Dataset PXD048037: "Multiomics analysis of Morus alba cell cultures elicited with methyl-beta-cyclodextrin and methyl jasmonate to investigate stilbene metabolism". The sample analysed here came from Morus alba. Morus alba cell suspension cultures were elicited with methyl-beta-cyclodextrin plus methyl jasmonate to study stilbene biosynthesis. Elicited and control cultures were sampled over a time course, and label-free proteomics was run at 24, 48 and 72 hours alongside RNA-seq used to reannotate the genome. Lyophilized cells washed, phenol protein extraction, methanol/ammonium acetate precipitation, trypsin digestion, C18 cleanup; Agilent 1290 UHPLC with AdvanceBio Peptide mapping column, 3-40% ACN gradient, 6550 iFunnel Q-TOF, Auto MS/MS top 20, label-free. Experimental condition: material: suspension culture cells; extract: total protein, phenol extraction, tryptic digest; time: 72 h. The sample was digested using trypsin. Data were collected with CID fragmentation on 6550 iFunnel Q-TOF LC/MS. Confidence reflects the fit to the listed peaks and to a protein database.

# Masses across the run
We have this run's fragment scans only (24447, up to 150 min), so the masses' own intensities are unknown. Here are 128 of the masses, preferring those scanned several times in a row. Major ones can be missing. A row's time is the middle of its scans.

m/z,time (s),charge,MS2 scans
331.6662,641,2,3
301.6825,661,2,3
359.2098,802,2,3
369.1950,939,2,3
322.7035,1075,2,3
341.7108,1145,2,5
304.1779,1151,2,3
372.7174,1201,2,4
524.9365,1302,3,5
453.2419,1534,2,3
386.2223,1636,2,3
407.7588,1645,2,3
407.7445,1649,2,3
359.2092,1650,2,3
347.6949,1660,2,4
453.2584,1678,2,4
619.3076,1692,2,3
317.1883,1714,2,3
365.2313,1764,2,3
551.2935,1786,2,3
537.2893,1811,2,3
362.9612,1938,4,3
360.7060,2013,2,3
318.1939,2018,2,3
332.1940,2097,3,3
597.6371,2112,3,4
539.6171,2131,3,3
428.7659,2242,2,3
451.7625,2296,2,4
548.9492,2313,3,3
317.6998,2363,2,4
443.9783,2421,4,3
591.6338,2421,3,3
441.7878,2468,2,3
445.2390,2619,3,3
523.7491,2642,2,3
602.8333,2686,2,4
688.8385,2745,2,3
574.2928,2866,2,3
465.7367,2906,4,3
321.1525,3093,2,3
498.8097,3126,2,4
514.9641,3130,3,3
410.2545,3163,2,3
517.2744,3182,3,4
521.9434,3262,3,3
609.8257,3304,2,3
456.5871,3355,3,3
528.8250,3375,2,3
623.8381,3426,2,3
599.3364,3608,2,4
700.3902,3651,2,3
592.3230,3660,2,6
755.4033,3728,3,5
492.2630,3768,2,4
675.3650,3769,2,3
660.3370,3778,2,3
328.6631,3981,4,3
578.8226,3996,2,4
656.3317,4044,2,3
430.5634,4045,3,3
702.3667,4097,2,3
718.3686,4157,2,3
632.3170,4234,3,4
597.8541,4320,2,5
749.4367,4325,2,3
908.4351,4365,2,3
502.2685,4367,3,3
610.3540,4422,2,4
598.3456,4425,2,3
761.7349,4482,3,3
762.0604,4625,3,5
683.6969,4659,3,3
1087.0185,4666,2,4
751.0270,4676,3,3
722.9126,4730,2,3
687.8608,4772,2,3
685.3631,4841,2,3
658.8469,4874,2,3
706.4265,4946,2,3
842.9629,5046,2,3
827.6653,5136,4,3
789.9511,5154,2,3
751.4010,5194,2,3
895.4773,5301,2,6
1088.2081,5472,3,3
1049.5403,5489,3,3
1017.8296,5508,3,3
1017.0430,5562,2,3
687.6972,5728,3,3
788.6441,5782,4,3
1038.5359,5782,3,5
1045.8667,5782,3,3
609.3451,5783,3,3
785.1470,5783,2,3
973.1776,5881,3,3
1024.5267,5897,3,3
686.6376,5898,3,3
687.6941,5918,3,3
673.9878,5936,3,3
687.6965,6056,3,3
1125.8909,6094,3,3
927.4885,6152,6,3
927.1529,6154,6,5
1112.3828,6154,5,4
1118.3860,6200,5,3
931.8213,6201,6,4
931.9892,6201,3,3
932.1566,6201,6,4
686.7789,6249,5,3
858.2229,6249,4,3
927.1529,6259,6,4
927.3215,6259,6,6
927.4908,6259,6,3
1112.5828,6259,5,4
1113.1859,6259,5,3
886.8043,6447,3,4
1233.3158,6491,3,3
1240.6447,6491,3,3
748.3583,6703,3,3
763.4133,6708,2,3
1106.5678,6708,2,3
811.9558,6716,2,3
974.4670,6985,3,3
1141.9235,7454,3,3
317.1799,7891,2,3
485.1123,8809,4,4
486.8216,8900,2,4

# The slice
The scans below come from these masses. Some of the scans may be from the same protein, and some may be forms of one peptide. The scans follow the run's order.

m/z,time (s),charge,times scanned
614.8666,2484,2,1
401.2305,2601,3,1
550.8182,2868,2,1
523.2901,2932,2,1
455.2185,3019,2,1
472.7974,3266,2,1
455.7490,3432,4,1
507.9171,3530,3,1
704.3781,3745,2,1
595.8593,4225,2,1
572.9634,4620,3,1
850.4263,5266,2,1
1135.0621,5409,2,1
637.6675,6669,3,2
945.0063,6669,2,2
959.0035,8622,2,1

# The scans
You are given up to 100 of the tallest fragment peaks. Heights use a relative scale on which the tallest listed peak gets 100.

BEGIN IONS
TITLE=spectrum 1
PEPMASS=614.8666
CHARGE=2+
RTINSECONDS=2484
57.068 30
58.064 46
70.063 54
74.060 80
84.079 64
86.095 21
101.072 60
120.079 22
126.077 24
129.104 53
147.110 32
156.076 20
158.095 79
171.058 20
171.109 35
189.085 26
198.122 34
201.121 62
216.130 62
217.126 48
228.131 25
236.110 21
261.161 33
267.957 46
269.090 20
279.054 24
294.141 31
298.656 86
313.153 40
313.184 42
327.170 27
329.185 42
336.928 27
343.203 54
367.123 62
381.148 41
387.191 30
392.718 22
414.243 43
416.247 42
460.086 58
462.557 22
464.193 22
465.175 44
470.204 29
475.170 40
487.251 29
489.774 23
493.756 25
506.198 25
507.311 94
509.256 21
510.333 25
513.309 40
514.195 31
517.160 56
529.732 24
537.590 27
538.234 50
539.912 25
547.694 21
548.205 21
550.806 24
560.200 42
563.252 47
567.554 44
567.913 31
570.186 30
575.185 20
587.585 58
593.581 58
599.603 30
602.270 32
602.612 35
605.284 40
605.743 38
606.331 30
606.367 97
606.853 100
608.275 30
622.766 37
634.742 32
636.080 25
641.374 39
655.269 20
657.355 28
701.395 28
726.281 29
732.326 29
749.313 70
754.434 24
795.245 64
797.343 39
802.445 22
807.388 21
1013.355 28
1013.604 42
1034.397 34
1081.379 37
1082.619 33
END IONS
Peptide: KSPQLSLTLNK
Confidence: 90%
Protein: Protein EXORDIUM (L484_012731, W9R7W8, Morus notabilis)
Labelled peaks:
70.063 imm P
74.060 imm T
84.079 imm K-NH3
86.095 imm L/I
101.072 imm Q
129.104 y1-H2O
147.110 y1
198.122 b2-H2O
216.130 b2
261.161 y2
313.184 b3
507.311 y9^2+
641.374 b6
754.434 b7
1013.604 y9
1082.619 b10

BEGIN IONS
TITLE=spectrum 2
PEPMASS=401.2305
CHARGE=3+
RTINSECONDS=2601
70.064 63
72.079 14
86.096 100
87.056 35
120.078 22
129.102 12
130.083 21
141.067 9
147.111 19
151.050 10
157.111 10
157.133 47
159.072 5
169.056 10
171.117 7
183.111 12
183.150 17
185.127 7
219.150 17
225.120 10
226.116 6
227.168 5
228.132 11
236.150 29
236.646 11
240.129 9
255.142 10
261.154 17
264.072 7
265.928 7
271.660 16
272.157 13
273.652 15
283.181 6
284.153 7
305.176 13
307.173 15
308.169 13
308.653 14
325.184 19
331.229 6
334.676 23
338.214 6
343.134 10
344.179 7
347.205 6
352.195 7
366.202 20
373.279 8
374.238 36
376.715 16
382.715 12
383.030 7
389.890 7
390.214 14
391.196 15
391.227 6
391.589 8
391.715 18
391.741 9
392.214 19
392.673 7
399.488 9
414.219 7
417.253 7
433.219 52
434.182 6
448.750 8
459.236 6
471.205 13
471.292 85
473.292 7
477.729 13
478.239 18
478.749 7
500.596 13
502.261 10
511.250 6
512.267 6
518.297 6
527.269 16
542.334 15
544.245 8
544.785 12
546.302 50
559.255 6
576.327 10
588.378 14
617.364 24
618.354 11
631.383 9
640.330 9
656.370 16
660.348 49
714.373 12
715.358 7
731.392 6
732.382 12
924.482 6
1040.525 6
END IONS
Peptide: RFELNAPLNK
Confidence: 99%
Protein: Putative 12-oxophytodienoate reductase 11 (L484_014299, W9S0R4, Morus notabilis)
Labelled peaks:
70.064 imm P
86.096 imm L/I
87.056 imm N
120.078 imm F
129.102 y1-H2O
147.111 y1
228.132 LN internal
236.150 y4^2+
261.154 y2
273.652 b4^2+
325.184 PLN internal
366.202 b6^2+
374.238 y3
376.715 y7-NH3^2+
433.219 b3
471.292 y4
542.334 y5
546.302 b4
656.370 y6
660.348 b5
731.392 b6
924.482 b8-NH3

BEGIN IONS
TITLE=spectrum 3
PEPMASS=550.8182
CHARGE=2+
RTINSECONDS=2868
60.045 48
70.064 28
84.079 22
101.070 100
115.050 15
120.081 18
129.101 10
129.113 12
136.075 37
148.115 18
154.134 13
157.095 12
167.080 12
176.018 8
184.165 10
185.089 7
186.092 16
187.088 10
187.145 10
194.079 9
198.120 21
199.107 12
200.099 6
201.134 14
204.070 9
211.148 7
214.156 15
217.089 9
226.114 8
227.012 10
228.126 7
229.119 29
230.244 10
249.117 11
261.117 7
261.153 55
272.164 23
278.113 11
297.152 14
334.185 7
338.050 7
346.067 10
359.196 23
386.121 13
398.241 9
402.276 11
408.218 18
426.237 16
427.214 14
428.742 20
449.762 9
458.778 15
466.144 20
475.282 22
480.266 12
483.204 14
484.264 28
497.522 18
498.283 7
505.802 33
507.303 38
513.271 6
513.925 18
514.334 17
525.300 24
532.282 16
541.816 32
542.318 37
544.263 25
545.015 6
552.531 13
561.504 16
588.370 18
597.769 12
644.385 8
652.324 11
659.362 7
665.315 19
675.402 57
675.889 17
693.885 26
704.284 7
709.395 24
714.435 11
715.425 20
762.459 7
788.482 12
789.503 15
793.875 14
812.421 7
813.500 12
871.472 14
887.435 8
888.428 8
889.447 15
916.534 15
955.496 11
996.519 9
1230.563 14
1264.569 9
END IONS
Compared with scan 1, this peptide measures about 128.10 Da lighter. Recurring here: that scan's y2 and y9^2+. Shifted by that mass: that scan's b3 to 185.089 (b2 here), b6 to 513.271 (b5 here).
Peptide: SPQLSLTLNK
Confidence: 99%
Protein: Protein EXORDIUM (L484_012731, W9R7W8, Morus notabilis)
Labelled peaks:
60.045 a1
70.064 imm P
101.070 imm Q
129.101 y1-H2O
157.095 a2
167.080 b2-H2O
185.089 b2
261.153 y2
398.241 a4
408.218 b4-H2O
426.237 b4
458.778 y8^2+
475.282 y4
507.303 y9^2+
513.271 b5
541.816 precursor-H2O^2+
542.318 precursor-H2O^2+ isotope
588.370 y5
675.402 y6
709.395 b7-H2O
788.482 y7
916.534 y8

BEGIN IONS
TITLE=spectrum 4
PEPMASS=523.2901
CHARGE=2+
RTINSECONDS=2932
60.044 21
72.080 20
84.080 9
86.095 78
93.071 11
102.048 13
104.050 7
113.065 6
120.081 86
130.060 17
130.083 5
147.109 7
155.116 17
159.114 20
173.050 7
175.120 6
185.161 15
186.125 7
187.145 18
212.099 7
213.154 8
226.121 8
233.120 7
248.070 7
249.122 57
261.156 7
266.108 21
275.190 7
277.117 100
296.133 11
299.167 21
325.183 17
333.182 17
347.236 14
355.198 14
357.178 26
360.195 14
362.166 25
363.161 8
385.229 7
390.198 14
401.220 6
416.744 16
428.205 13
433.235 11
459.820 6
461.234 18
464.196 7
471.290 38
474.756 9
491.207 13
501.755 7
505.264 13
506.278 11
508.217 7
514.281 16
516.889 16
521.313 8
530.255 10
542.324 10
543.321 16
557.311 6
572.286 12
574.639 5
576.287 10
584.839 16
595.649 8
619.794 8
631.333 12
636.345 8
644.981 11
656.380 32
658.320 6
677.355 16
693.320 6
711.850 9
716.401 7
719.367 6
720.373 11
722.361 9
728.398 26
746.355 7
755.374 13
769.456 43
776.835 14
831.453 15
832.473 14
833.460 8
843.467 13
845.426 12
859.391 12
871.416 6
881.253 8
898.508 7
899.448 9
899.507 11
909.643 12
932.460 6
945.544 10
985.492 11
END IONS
Against scan 2, this peptide measures about 156.10 Da lighter. The peaks in common include that scan's y2, y4, y5 and y6. Moved by the same mass: scan 2's b3 to 277.117 (b2 here), b4 to 390.198 (b3 here).
Peptide: FELNAPLNK
Confidence: 99%
Protein: Putative 12-oxophytodienoate reductase 11 (L484_014299, W9S0R4, Morus notabilis)
Labelled peaks:
84.080 imm K-NH3
86.095 imm L/I
120.081 imm F
249.122 a2
261.156 y2
277.117 b2
357.178 ELN internal
385.229 y7^2+
390.198 b3
471.290 y4
514.281 precursor-H2O^2+
542.324 y5
656.380 y6
769.456 y7
898.508 y8
899.448 b8

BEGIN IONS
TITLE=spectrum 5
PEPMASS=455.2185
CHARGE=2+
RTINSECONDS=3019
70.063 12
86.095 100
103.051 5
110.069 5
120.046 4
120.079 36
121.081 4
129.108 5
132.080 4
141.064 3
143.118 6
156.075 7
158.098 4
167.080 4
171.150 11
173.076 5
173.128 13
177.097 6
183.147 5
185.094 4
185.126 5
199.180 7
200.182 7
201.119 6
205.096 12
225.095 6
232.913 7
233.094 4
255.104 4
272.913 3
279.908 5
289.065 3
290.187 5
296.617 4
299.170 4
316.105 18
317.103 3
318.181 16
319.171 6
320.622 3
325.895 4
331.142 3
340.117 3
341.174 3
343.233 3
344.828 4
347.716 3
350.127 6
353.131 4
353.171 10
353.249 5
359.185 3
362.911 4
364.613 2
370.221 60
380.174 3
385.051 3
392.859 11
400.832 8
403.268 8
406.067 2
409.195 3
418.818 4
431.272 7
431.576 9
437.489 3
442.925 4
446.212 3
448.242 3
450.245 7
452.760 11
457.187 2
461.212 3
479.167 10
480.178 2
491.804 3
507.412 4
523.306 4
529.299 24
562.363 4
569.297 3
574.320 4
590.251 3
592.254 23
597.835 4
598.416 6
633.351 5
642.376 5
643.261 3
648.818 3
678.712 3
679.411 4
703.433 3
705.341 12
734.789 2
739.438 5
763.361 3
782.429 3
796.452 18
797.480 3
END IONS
Peptide: FGILYC[Carbamidomethyl]H
Confidence: 90%
Protein: Putative 12-oxophytodienoate reductase 11 (L484_014299, W9S0R4, Morus notabilis)
Labelled peaks:
86.095 imm L/I
110.069 imm H
120.079 imm F
121.081 imm F isotope
156.075 y1
205.096 b2
290.187 a3
316.105 y2
318.181 b3
353.171 y5^2+
403.268 a4
431.272 b4
446.212 precursor-H2O^2+
479.167 y3
592.254 y4
705.341 y5

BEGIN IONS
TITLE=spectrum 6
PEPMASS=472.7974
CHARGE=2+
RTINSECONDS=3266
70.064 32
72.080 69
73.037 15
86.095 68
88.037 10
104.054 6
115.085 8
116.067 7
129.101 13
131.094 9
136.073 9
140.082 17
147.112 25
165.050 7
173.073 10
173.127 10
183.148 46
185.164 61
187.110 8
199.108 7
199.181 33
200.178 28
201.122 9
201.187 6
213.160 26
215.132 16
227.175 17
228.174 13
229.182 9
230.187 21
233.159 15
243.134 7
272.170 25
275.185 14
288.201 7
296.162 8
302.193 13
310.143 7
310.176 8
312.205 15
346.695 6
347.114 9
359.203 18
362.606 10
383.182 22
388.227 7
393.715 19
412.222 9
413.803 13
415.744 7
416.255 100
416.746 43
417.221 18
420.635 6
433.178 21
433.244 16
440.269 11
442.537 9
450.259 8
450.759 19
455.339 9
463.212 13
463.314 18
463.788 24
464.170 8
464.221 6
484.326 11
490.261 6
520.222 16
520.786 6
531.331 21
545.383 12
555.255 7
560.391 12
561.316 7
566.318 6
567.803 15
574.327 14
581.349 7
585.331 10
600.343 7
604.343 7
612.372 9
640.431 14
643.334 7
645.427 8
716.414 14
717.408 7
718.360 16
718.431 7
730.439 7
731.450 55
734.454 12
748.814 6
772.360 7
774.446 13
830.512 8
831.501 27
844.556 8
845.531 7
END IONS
Peptide: IPLITPYK
Confidence: 80%
Next best: another sequence or form (prob. 20%)
Protein: a variant or close relative of Putative 12-oxophytodienoate reductase 11 (L484_014299, W9S0R4, Morus notabilis), if the peptide is right
Labelled peaks:
70.064 imm P
86.095 imm L/I
136.073 imm Y
147.112 y1
183.148 a2
310.176 y2
416.255 y7^2+
463.788 precursor-H2O^2+
490.261 y4-H2O
604.343 y5-NH3
717.408 y6-NH3
734.454 y6
831.501 y7

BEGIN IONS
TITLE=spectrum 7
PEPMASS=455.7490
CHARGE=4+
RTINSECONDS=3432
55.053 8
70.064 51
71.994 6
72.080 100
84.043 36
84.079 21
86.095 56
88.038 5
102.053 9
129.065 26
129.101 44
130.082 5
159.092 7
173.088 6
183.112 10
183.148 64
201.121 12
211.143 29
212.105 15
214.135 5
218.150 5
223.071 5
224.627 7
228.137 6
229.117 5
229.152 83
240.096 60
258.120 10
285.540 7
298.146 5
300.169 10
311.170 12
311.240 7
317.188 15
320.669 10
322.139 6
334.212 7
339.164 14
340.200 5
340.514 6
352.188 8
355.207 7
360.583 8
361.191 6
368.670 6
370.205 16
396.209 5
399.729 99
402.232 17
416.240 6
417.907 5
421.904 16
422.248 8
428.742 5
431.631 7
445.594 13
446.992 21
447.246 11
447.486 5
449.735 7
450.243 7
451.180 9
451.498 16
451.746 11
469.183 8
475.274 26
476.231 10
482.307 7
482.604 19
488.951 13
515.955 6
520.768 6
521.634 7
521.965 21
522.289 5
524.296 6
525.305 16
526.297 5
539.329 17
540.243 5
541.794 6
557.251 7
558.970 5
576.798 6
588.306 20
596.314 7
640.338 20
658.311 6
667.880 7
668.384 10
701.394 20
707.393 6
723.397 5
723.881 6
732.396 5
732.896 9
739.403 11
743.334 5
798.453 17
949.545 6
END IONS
Peptide: EQVEAWKPIVDAVHAK
Confidence: 99%
Protein: Putative 12-oxophytodienoate reductase 11 (L484_014299, W9S0R4, Morus notabilis)
Labelled peaks:
70.064 imm P
72.080 imm V
84.043 imm E-H2O
84.079 imm K-NH3
86.095 imm L/I
88.038 imm D
102.053 a1
129.101 y1-H2O
159.092 imm W
201.121 y2-NH3
218.150 y2
240.096 b2-H2O
317.188 y9^3+
320.669 y6^2+
339.164 b3-H2O
355.207 y3
370.205 y7^2+
421.904 y11^3+
445.594 y12^3+
451.498 precursor-NH3^4+
451.746 precursor-NH3^4+ isotope
469.183 b4-NH3
475.274 y9^2+
476.231 b8-NH3^2+
521.634 y14^3+
525.305 y5
539.329 y10^2+
557.251 b5
640.338 y6
667.880 y12^2+
668.384 y12^2+ isotope
723.397 y13-H2O^2+
723.881 y13-NH3^2+
732.396 y13^2+
739.403 y7
743.334 b6
949.545 y9

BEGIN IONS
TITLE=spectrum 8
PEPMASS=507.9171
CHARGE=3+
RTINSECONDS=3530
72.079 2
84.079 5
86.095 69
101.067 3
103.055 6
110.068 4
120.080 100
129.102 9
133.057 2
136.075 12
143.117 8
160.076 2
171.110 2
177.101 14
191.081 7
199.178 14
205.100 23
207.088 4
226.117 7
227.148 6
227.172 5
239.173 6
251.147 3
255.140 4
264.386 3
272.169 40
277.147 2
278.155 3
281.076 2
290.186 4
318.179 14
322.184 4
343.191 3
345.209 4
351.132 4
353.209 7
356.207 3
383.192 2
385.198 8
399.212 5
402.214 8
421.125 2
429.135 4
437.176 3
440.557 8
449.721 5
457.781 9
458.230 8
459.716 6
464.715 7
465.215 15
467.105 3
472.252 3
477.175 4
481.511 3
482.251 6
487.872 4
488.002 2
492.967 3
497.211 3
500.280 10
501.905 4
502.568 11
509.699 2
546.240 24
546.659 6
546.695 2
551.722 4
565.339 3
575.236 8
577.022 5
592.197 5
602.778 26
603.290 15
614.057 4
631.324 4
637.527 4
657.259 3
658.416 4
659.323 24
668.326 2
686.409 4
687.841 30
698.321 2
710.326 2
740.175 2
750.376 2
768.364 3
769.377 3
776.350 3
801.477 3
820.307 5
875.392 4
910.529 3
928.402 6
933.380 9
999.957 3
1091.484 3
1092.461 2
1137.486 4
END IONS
Against scan 5, this peptide measures about 612.31 Da heavier. Shared peaks include that scan's b2 and b3. Moved by the same mass, divided by the ion's charge: scan 5's y2 to 928.402 (y7 here), y3 to 1091.484 (y8 here), y5^2+ to 659.323 (y10^2+ here).
Peptide: FGILYC[Carbamidomethyl]HMVEPR
Confidence: 99%
Protein: Putative 12-oxophytodienoate reductase 11 (L484_014299, W9S0R4, Morus notabilis)
Labelled peaks:
72.079 imm V
86.095 imm L/I
120.080 imm F
136.075 imm Y
177.101 a2
199.178 IL-CO internal
205.100 b2
227.172 IL internal
272.169 y2
290.186 a3
318.179 b3
429.135 C[Carbamidomethyl]HM internal
464.715 y7^2+
500.280 y4
501.905 precursor-H2O^3+
546.240 y8^2+
592.197 YC[Carbamidomethyl]HM internal
602.778 y9^2+
631.324 y5
659.323 y10^2+
687.841 y11^2+
750.376 y6-H2O
928.402 y7
1091.484 y8

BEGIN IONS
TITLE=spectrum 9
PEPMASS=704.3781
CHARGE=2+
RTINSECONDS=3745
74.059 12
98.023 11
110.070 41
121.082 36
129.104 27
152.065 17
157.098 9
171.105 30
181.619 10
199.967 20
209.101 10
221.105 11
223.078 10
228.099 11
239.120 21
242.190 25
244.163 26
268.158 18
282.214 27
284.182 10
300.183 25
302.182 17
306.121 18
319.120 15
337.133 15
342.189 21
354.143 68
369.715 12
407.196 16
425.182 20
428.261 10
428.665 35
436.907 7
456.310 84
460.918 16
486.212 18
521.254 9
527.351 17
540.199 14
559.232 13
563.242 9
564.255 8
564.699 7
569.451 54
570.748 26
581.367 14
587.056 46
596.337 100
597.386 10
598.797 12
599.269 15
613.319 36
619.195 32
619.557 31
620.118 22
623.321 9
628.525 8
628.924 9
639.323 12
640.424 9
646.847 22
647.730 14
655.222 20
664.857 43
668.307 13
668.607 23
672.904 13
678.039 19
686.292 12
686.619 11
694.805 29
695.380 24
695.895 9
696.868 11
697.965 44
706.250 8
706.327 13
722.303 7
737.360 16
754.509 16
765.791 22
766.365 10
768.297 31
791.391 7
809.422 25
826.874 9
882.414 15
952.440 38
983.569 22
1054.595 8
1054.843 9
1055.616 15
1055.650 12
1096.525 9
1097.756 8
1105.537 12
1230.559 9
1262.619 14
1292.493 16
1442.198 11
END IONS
Peptide: DTHADDLLAPVLK
Confidence: 99%
Protein: acetyl-CoA C-acyltransferase (L484_017921, W9RJR4, Morus notabilis)
Labelled peaks:
74.059 imm T
110.070 imm H
319.120 b6-H2O^2+
354.143 b3
425.182 b4
456.310 y4
527.351 y5
540.199 b5
596.337 y11^2+
640.424 y6
646.847 y12^2+
655.222 b6
695.380 precursor-H2O^2+
768.297 b7
952.440 b9
983.569 y9
1054.595 y10

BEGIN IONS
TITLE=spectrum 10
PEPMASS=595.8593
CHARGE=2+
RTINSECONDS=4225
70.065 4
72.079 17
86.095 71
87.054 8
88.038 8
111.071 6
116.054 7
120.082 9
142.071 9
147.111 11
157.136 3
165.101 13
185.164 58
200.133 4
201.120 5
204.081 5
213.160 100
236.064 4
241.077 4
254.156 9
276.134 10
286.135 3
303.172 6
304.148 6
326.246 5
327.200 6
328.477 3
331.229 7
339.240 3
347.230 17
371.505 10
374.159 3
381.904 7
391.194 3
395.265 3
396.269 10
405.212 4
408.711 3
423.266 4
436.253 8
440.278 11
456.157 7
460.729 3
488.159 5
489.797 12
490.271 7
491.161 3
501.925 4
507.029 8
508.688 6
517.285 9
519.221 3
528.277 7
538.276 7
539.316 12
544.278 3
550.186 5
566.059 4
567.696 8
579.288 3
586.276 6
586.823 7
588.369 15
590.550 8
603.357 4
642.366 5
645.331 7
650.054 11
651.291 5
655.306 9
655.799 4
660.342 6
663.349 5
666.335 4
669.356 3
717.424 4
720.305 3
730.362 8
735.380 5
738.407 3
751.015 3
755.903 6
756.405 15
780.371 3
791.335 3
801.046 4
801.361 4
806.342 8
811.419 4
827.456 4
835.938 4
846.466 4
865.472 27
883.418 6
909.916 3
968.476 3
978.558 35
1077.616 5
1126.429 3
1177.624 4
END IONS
Peptide: LVINYLQSLK
Confidence: 99%
Protein: FKBP12-interacting protein of 37 kDa (L484_014565, W9RIB6, Morus notabilis)
Labelled peaks:
72.079 imm V
86.095 imm L/I
87.054 imm N
147.111 y1
185.164 a2
213.160 b2
326.246 b3
327.200 VIN internal
347.230 y3
391.194 INY internal
405.212 YLQ internal
423.266 b4-NH3
440.278 b4
539.316 y9^2+
588.369 y5
603.357 b5
827.456 b7-NH3
865.472 y7
978.558 y8
1077.616 y9

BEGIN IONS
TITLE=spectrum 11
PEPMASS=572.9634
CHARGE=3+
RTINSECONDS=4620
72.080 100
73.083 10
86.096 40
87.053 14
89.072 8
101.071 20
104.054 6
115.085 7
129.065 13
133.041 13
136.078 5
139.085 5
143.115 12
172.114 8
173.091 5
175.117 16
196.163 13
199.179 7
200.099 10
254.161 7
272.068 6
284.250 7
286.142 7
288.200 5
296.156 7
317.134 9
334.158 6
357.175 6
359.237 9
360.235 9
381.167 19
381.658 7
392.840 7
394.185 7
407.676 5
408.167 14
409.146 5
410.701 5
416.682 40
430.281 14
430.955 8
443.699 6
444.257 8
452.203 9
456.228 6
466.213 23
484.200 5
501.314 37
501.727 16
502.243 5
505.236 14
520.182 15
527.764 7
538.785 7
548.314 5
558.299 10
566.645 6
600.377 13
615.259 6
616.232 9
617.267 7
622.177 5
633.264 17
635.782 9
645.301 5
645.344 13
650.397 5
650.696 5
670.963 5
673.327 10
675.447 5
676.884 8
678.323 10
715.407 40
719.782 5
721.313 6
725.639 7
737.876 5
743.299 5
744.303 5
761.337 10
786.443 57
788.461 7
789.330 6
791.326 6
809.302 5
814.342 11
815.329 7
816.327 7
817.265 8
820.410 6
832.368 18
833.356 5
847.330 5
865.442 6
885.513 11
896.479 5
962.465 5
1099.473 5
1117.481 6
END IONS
Peptide: QC[Carbamidomethyl]SSGLQAVADVAAAIR
Confidence: 99%
Protein: acetyl-CoA C-acyltransferase (L484_017921, W9RJR4, Morus notabilis)
Labelled peaks:
72.080 imm V
73.083 imm V isotope
86.096 imm L/I
101.071 a1
133.041 imm C(cam)
175.117 y1
272.068 b2-NH3
288.200 y2
357.175 AVAD internal
359.237 y3
430.281 y4
501.314 y5
520.182 b5
600.377 y6
615.259 b6-H2O
616.232 b6-NH3
633.264 b6
715.407 y7
744.303 b7-NH3
761.337 b7
786.443 y8
814.342 b8-H2O
815.329 b8-NH3
816.327 b8-NH3 isotope
832.368 b8
885.513 y9
1099.473 b11-H2O
1117.481 b11

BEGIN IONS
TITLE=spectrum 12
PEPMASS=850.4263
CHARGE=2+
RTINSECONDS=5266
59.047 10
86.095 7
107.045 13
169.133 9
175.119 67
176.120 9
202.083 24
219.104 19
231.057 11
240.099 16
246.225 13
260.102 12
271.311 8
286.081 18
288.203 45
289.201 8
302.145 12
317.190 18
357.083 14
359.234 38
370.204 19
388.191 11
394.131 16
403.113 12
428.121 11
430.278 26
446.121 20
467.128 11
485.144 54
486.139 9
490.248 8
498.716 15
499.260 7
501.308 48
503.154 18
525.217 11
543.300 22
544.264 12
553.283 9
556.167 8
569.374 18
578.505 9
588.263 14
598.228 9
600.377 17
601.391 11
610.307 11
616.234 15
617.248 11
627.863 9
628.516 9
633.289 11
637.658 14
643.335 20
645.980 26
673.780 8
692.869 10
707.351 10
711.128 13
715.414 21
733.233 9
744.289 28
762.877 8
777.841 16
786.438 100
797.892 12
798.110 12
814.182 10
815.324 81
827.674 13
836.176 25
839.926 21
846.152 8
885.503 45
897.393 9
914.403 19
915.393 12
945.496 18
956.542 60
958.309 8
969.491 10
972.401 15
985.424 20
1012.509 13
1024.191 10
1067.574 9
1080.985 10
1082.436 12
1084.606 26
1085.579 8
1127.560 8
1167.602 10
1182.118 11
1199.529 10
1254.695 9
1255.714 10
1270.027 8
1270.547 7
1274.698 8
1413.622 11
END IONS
Relative to scan 11, this peptide measures about 17.03 Da lighter. Recurring here: scan 11's y2, y3, y4, y5, y6, y7, y8 and y9. Shifted by that mass: scan 11's b5 to 503.154, b6 to 616.234, b7 to 744.289, b8 to 815.324.
Peptide: [Gln->pyro-Glu]-QC[Carbamidomethyl]SSGLQAVADVAAAIR
Confidence: 99%
Protein: acetyl-CoA C-acyltransferase (L484_017921, W9RJR4, Morus notabilis)
Labelled peaks:
86.095 imm L/I
175.119 y1
288.203 y2
359.234 y3
370.204 GLQA internal
428.121 b4-H2O
430.278 y4
446.121 b4
485.144 b5-H2O
501.308 y5
503.154 b5
598.228 b6-H2O
600.377 y6
616.234 b6
627.863 y13^2+
715.414 y7
744.289 b7
786.438 y8
815.324 b8
885.503 y9
897.393 b9-NH3
914.403 b9
956.542 y10
985.424 b10
1067.574 y11-NH3
1082.436 b11-H2O
1084.606 y11
1199.529 b12
1254.695 y13
1270.547 b13

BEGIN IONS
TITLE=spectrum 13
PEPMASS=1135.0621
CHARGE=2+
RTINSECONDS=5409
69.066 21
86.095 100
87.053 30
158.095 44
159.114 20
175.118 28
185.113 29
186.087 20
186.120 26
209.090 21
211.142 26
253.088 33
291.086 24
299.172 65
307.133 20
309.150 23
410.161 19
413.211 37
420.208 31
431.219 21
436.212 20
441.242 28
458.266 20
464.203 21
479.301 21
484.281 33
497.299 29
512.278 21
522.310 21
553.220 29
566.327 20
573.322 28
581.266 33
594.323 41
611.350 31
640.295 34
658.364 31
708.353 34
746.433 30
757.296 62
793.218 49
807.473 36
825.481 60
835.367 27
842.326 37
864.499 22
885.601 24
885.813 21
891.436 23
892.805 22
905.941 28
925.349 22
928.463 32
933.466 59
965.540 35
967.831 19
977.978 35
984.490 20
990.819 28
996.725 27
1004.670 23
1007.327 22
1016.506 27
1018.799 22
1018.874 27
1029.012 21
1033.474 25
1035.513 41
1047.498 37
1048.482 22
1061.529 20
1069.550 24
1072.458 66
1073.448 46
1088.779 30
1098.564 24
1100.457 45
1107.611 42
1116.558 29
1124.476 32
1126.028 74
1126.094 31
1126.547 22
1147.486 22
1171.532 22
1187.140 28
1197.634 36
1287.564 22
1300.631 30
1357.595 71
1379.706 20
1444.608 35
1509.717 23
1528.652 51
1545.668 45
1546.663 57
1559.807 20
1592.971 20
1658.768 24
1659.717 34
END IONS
Peptide: NAINVVLTSADVTVDGFC[Carbamidomethyl]MSR
Confidence: 90%
Protein: Protein EXORDIUM (L484_012731, W9R7W8, Morus notabilis)
Labelled peaks:
86.095 imm L/I
158.095 a2
175.118 y1
186.087 b2
299.172 b3
413.211 b4
512.278 b5
553.220 y4
594.323 b6-NH3
611.350 b6
807.473 b8-H2O
825.481 b8
965.540 b10-H2O
1072.458 y9
1098.564 b11
1126.028 precursor-H2O^2+
1126.547 precursor-NH3^2+
1171.532 y10
1197.634 b12
1357.595 y12
1444.608 y13
1528.652 y14-NH3
1545.668 y14
1546.663 y14 isotope
1658.768 y15

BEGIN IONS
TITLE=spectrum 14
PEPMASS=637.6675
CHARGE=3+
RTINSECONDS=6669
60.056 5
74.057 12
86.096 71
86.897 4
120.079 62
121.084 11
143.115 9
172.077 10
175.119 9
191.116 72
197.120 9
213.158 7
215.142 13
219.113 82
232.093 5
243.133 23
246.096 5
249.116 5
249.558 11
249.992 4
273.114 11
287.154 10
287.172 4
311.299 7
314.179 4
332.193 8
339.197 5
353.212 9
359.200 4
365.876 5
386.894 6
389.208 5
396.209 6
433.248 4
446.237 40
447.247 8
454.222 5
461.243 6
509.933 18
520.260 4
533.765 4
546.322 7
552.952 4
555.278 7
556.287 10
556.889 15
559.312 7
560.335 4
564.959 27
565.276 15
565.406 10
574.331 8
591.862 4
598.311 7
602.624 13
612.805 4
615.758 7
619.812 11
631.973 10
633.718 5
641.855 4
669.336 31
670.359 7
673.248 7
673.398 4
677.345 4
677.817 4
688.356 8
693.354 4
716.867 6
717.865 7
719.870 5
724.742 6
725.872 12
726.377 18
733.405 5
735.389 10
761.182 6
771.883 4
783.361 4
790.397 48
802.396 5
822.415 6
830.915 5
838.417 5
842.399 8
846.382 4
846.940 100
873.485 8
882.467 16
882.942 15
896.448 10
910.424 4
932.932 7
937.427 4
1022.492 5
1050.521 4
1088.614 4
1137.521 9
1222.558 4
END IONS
Peptide: no confident match

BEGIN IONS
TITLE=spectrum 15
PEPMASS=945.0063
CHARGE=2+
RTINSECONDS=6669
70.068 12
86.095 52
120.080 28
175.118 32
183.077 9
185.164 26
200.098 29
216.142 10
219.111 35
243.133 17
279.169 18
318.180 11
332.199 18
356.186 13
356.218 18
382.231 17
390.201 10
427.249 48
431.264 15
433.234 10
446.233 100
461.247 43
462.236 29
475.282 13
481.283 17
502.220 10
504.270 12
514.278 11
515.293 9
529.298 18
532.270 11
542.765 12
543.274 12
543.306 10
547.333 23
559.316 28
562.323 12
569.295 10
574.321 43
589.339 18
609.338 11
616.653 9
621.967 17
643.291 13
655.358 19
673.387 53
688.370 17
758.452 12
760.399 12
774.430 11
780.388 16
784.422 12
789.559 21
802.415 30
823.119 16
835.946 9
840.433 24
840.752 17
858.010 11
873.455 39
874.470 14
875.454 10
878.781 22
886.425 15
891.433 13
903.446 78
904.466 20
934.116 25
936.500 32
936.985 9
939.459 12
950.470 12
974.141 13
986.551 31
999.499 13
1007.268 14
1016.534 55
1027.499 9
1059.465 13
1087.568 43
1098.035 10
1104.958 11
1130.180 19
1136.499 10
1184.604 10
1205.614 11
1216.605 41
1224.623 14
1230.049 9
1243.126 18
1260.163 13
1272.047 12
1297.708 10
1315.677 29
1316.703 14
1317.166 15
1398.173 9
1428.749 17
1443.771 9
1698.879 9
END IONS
Peptide: FALEIVEAITNEIGVDR
Confidence: 99%
Protein: Putative 12-oxophytodienoate reductase 11 (L484_014299, W9S0R4, Morus notabilis)
Labelled peaks:
86.095 imm L/I
120.080 imm F
175.118 y1
219.111 b2
243.133 LE internal
332.199 b3
356.218 LEI internal
427.249 ALEI internal
446.233 y4
559.316 y5
574.321 b5
673.387 b6
688.370 y6
784.422 b7-H2O
802.415 y7
835.946 y15^2+
873.455 b8
886.425 y8-NH3
903.446 y8
936.500 precursor-NH3^2+
986.551 b9
999.499 y9-NH3
1016.534 y9
1087.568 y10
1184.604 b11-NH3
1216.605 y11
1315.677 y12
1428.749 y13
1443.771 b13

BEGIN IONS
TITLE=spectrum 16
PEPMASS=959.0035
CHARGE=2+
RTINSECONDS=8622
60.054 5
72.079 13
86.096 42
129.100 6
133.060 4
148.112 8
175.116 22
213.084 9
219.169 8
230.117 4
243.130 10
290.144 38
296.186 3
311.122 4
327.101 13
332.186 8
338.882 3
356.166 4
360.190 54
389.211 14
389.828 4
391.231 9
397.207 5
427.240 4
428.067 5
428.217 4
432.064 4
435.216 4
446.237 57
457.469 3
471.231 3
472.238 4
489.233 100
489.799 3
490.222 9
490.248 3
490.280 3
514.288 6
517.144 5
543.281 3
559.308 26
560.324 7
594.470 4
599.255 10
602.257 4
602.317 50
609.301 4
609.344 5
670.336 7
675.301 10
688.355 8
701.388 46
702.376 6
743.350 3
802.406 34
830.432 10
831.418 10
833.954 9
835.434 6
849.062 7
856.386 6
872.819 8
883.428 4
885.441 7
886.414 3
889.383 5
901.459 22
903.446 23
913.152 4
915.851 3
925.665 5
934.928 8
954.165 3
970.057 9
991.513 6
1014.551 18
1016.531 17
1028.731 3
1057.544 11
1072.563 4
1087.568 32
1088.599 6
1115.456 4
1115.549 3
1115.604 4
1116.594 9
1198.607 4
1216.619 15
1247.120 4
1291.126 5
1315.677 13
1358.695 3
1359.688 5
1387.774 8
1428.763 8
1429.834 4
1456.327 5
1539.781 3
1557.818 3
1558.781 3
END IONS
Against scan 15, the neutral mass is about 27.99 Da heavier. The peaks in common include that scan's y6, y7, y8, y9, y10, y11, y12 and y13. Shifted by that mass: that scan's b3 to 360.190, b5 to 602.317, b6 to 701.388, b8 to 901.459, b9 to 1014.551.
Peptide: [Formyl]-FALEIVEAITNEIGVDR
Confidence: 90%
Protein: Putative 12-oxophytodienoate reductase 11 (L484_014299, W9S0R4, Morus notabilis)
Labelled peaks:
72.079 imm V
86.096 imm L/I
175.116 y1
290.144 y2
360.190 b3
389.211 y3
428.217 y4-H2O
446.237 y4
471.231 b4-H2O
489.233 b4
602.317 b5
688.355 y6
701.388 b6
802.406 y7
830.432 b7
885.441 y8-H2O
886.414 y8-NH3
901.459 b8
903.446 y8
1014.551 b9
1016.531 y9
1087.568 y10
1115.604 b10
1198.607 y11-H2O
1216.619 y11
1315.677 y12
1358.695 b12
1359.688 b12 isotope
1428.763 y13
1539.781 y14-H2O
1557.818 y14

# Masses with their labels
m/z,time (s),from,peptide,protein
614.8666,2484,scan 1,KSPQLSLTLNK,Protein EXORDIUM (W9R7W8)
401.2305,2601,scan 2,RFELNAPLNK,Putative 12-oxophytodienoate reductase 11 (W9S0R4)
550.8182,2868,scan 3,SPQLSLTLNK,Protein EXORDIUM (W9R7W8)
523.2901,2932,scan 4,FELNAPLNK,Putative 12-oxophytodienoate reductase 11 (W9S0R4)
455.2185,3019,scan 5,FGILYC[Carbamidomethyl]H,Putative 12-oxophytodienoate reductase 11 (W9S0R4)
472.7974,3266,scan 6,IPLITPYK (uncertain),"a variant or close relative of Putative 12-oxophytodienoate reductase 11 (W9S0R4), if the peptide is right"
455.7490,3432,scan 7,EQVEAWKPIVDAVHAK,Putative 12-oxophytodienoate reductase 11 (W9S0R4)
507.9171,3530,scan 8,FGILYC[Carbamidomethyl]HMVEPR,Putative 12-oxophytodienoate reductase 11 (W9S0R4)
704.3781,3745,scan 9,DTHADDLLAPVLK,acetyl-CoA C-acyltransferase (W9RJR4)
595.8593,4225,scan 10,LVINYLQSLK,FKBP12-interacting protein of 37 kDa (W9RIB6)
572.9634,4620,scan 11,QC[Carbamidomethyl]SSGLQAVADVAAAIR,acetyl-CoA C-acyltransferase (W9RJR4)
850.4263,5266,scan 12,[Gln->pyro-Glu]-QC[Carbamidomethyl]SSGLQAVADVAAAIR,acetyl-CoA C-acyltransferase (W9RJR4)
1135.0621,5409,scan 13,NAINVVLTSADVTVDGFC[Carbamidomethyl]MSR,Protein EXORDIUM (W9R7W8)
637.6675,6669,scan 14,unlabelled,-
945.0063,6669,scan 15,FALEIVEAITNEIGVDR,Putative 12-oxophytodienoate reductase 11 (W9S0R4)
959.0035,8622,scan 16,[Formyl]-FALEIVEAITNEIGVDR,Putative 12-oxophytodienoate reductase 11 (W9S0R4)

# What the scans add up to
- Scans 1, 3 and 13: 3 peptides of Protein EXORDIUM (L484_012731, W9R7W8, Morus notabilis). These scans cover residues 103-113 and 142-162 of its 316 residues.
- Scans 2, 4, 5, 7, 8, 15 and 16: 6 peptides of Putative 12-oxophytodienoate reductase 11 (L484_014299, W9S0R4, Morus notabilis). These scans cover residues 84-99, 215-231, 264-275 and 338-347 of its 372 residues. Scan 6 may belong here too.
- Scans 9, 11 and 12: 2 peptides of acetyl-CoA C-acyltransferase (L484_017921, W9RJR4, Morus notabilis). These scans cover residues 74-86 and 139-155 of its 464 residues.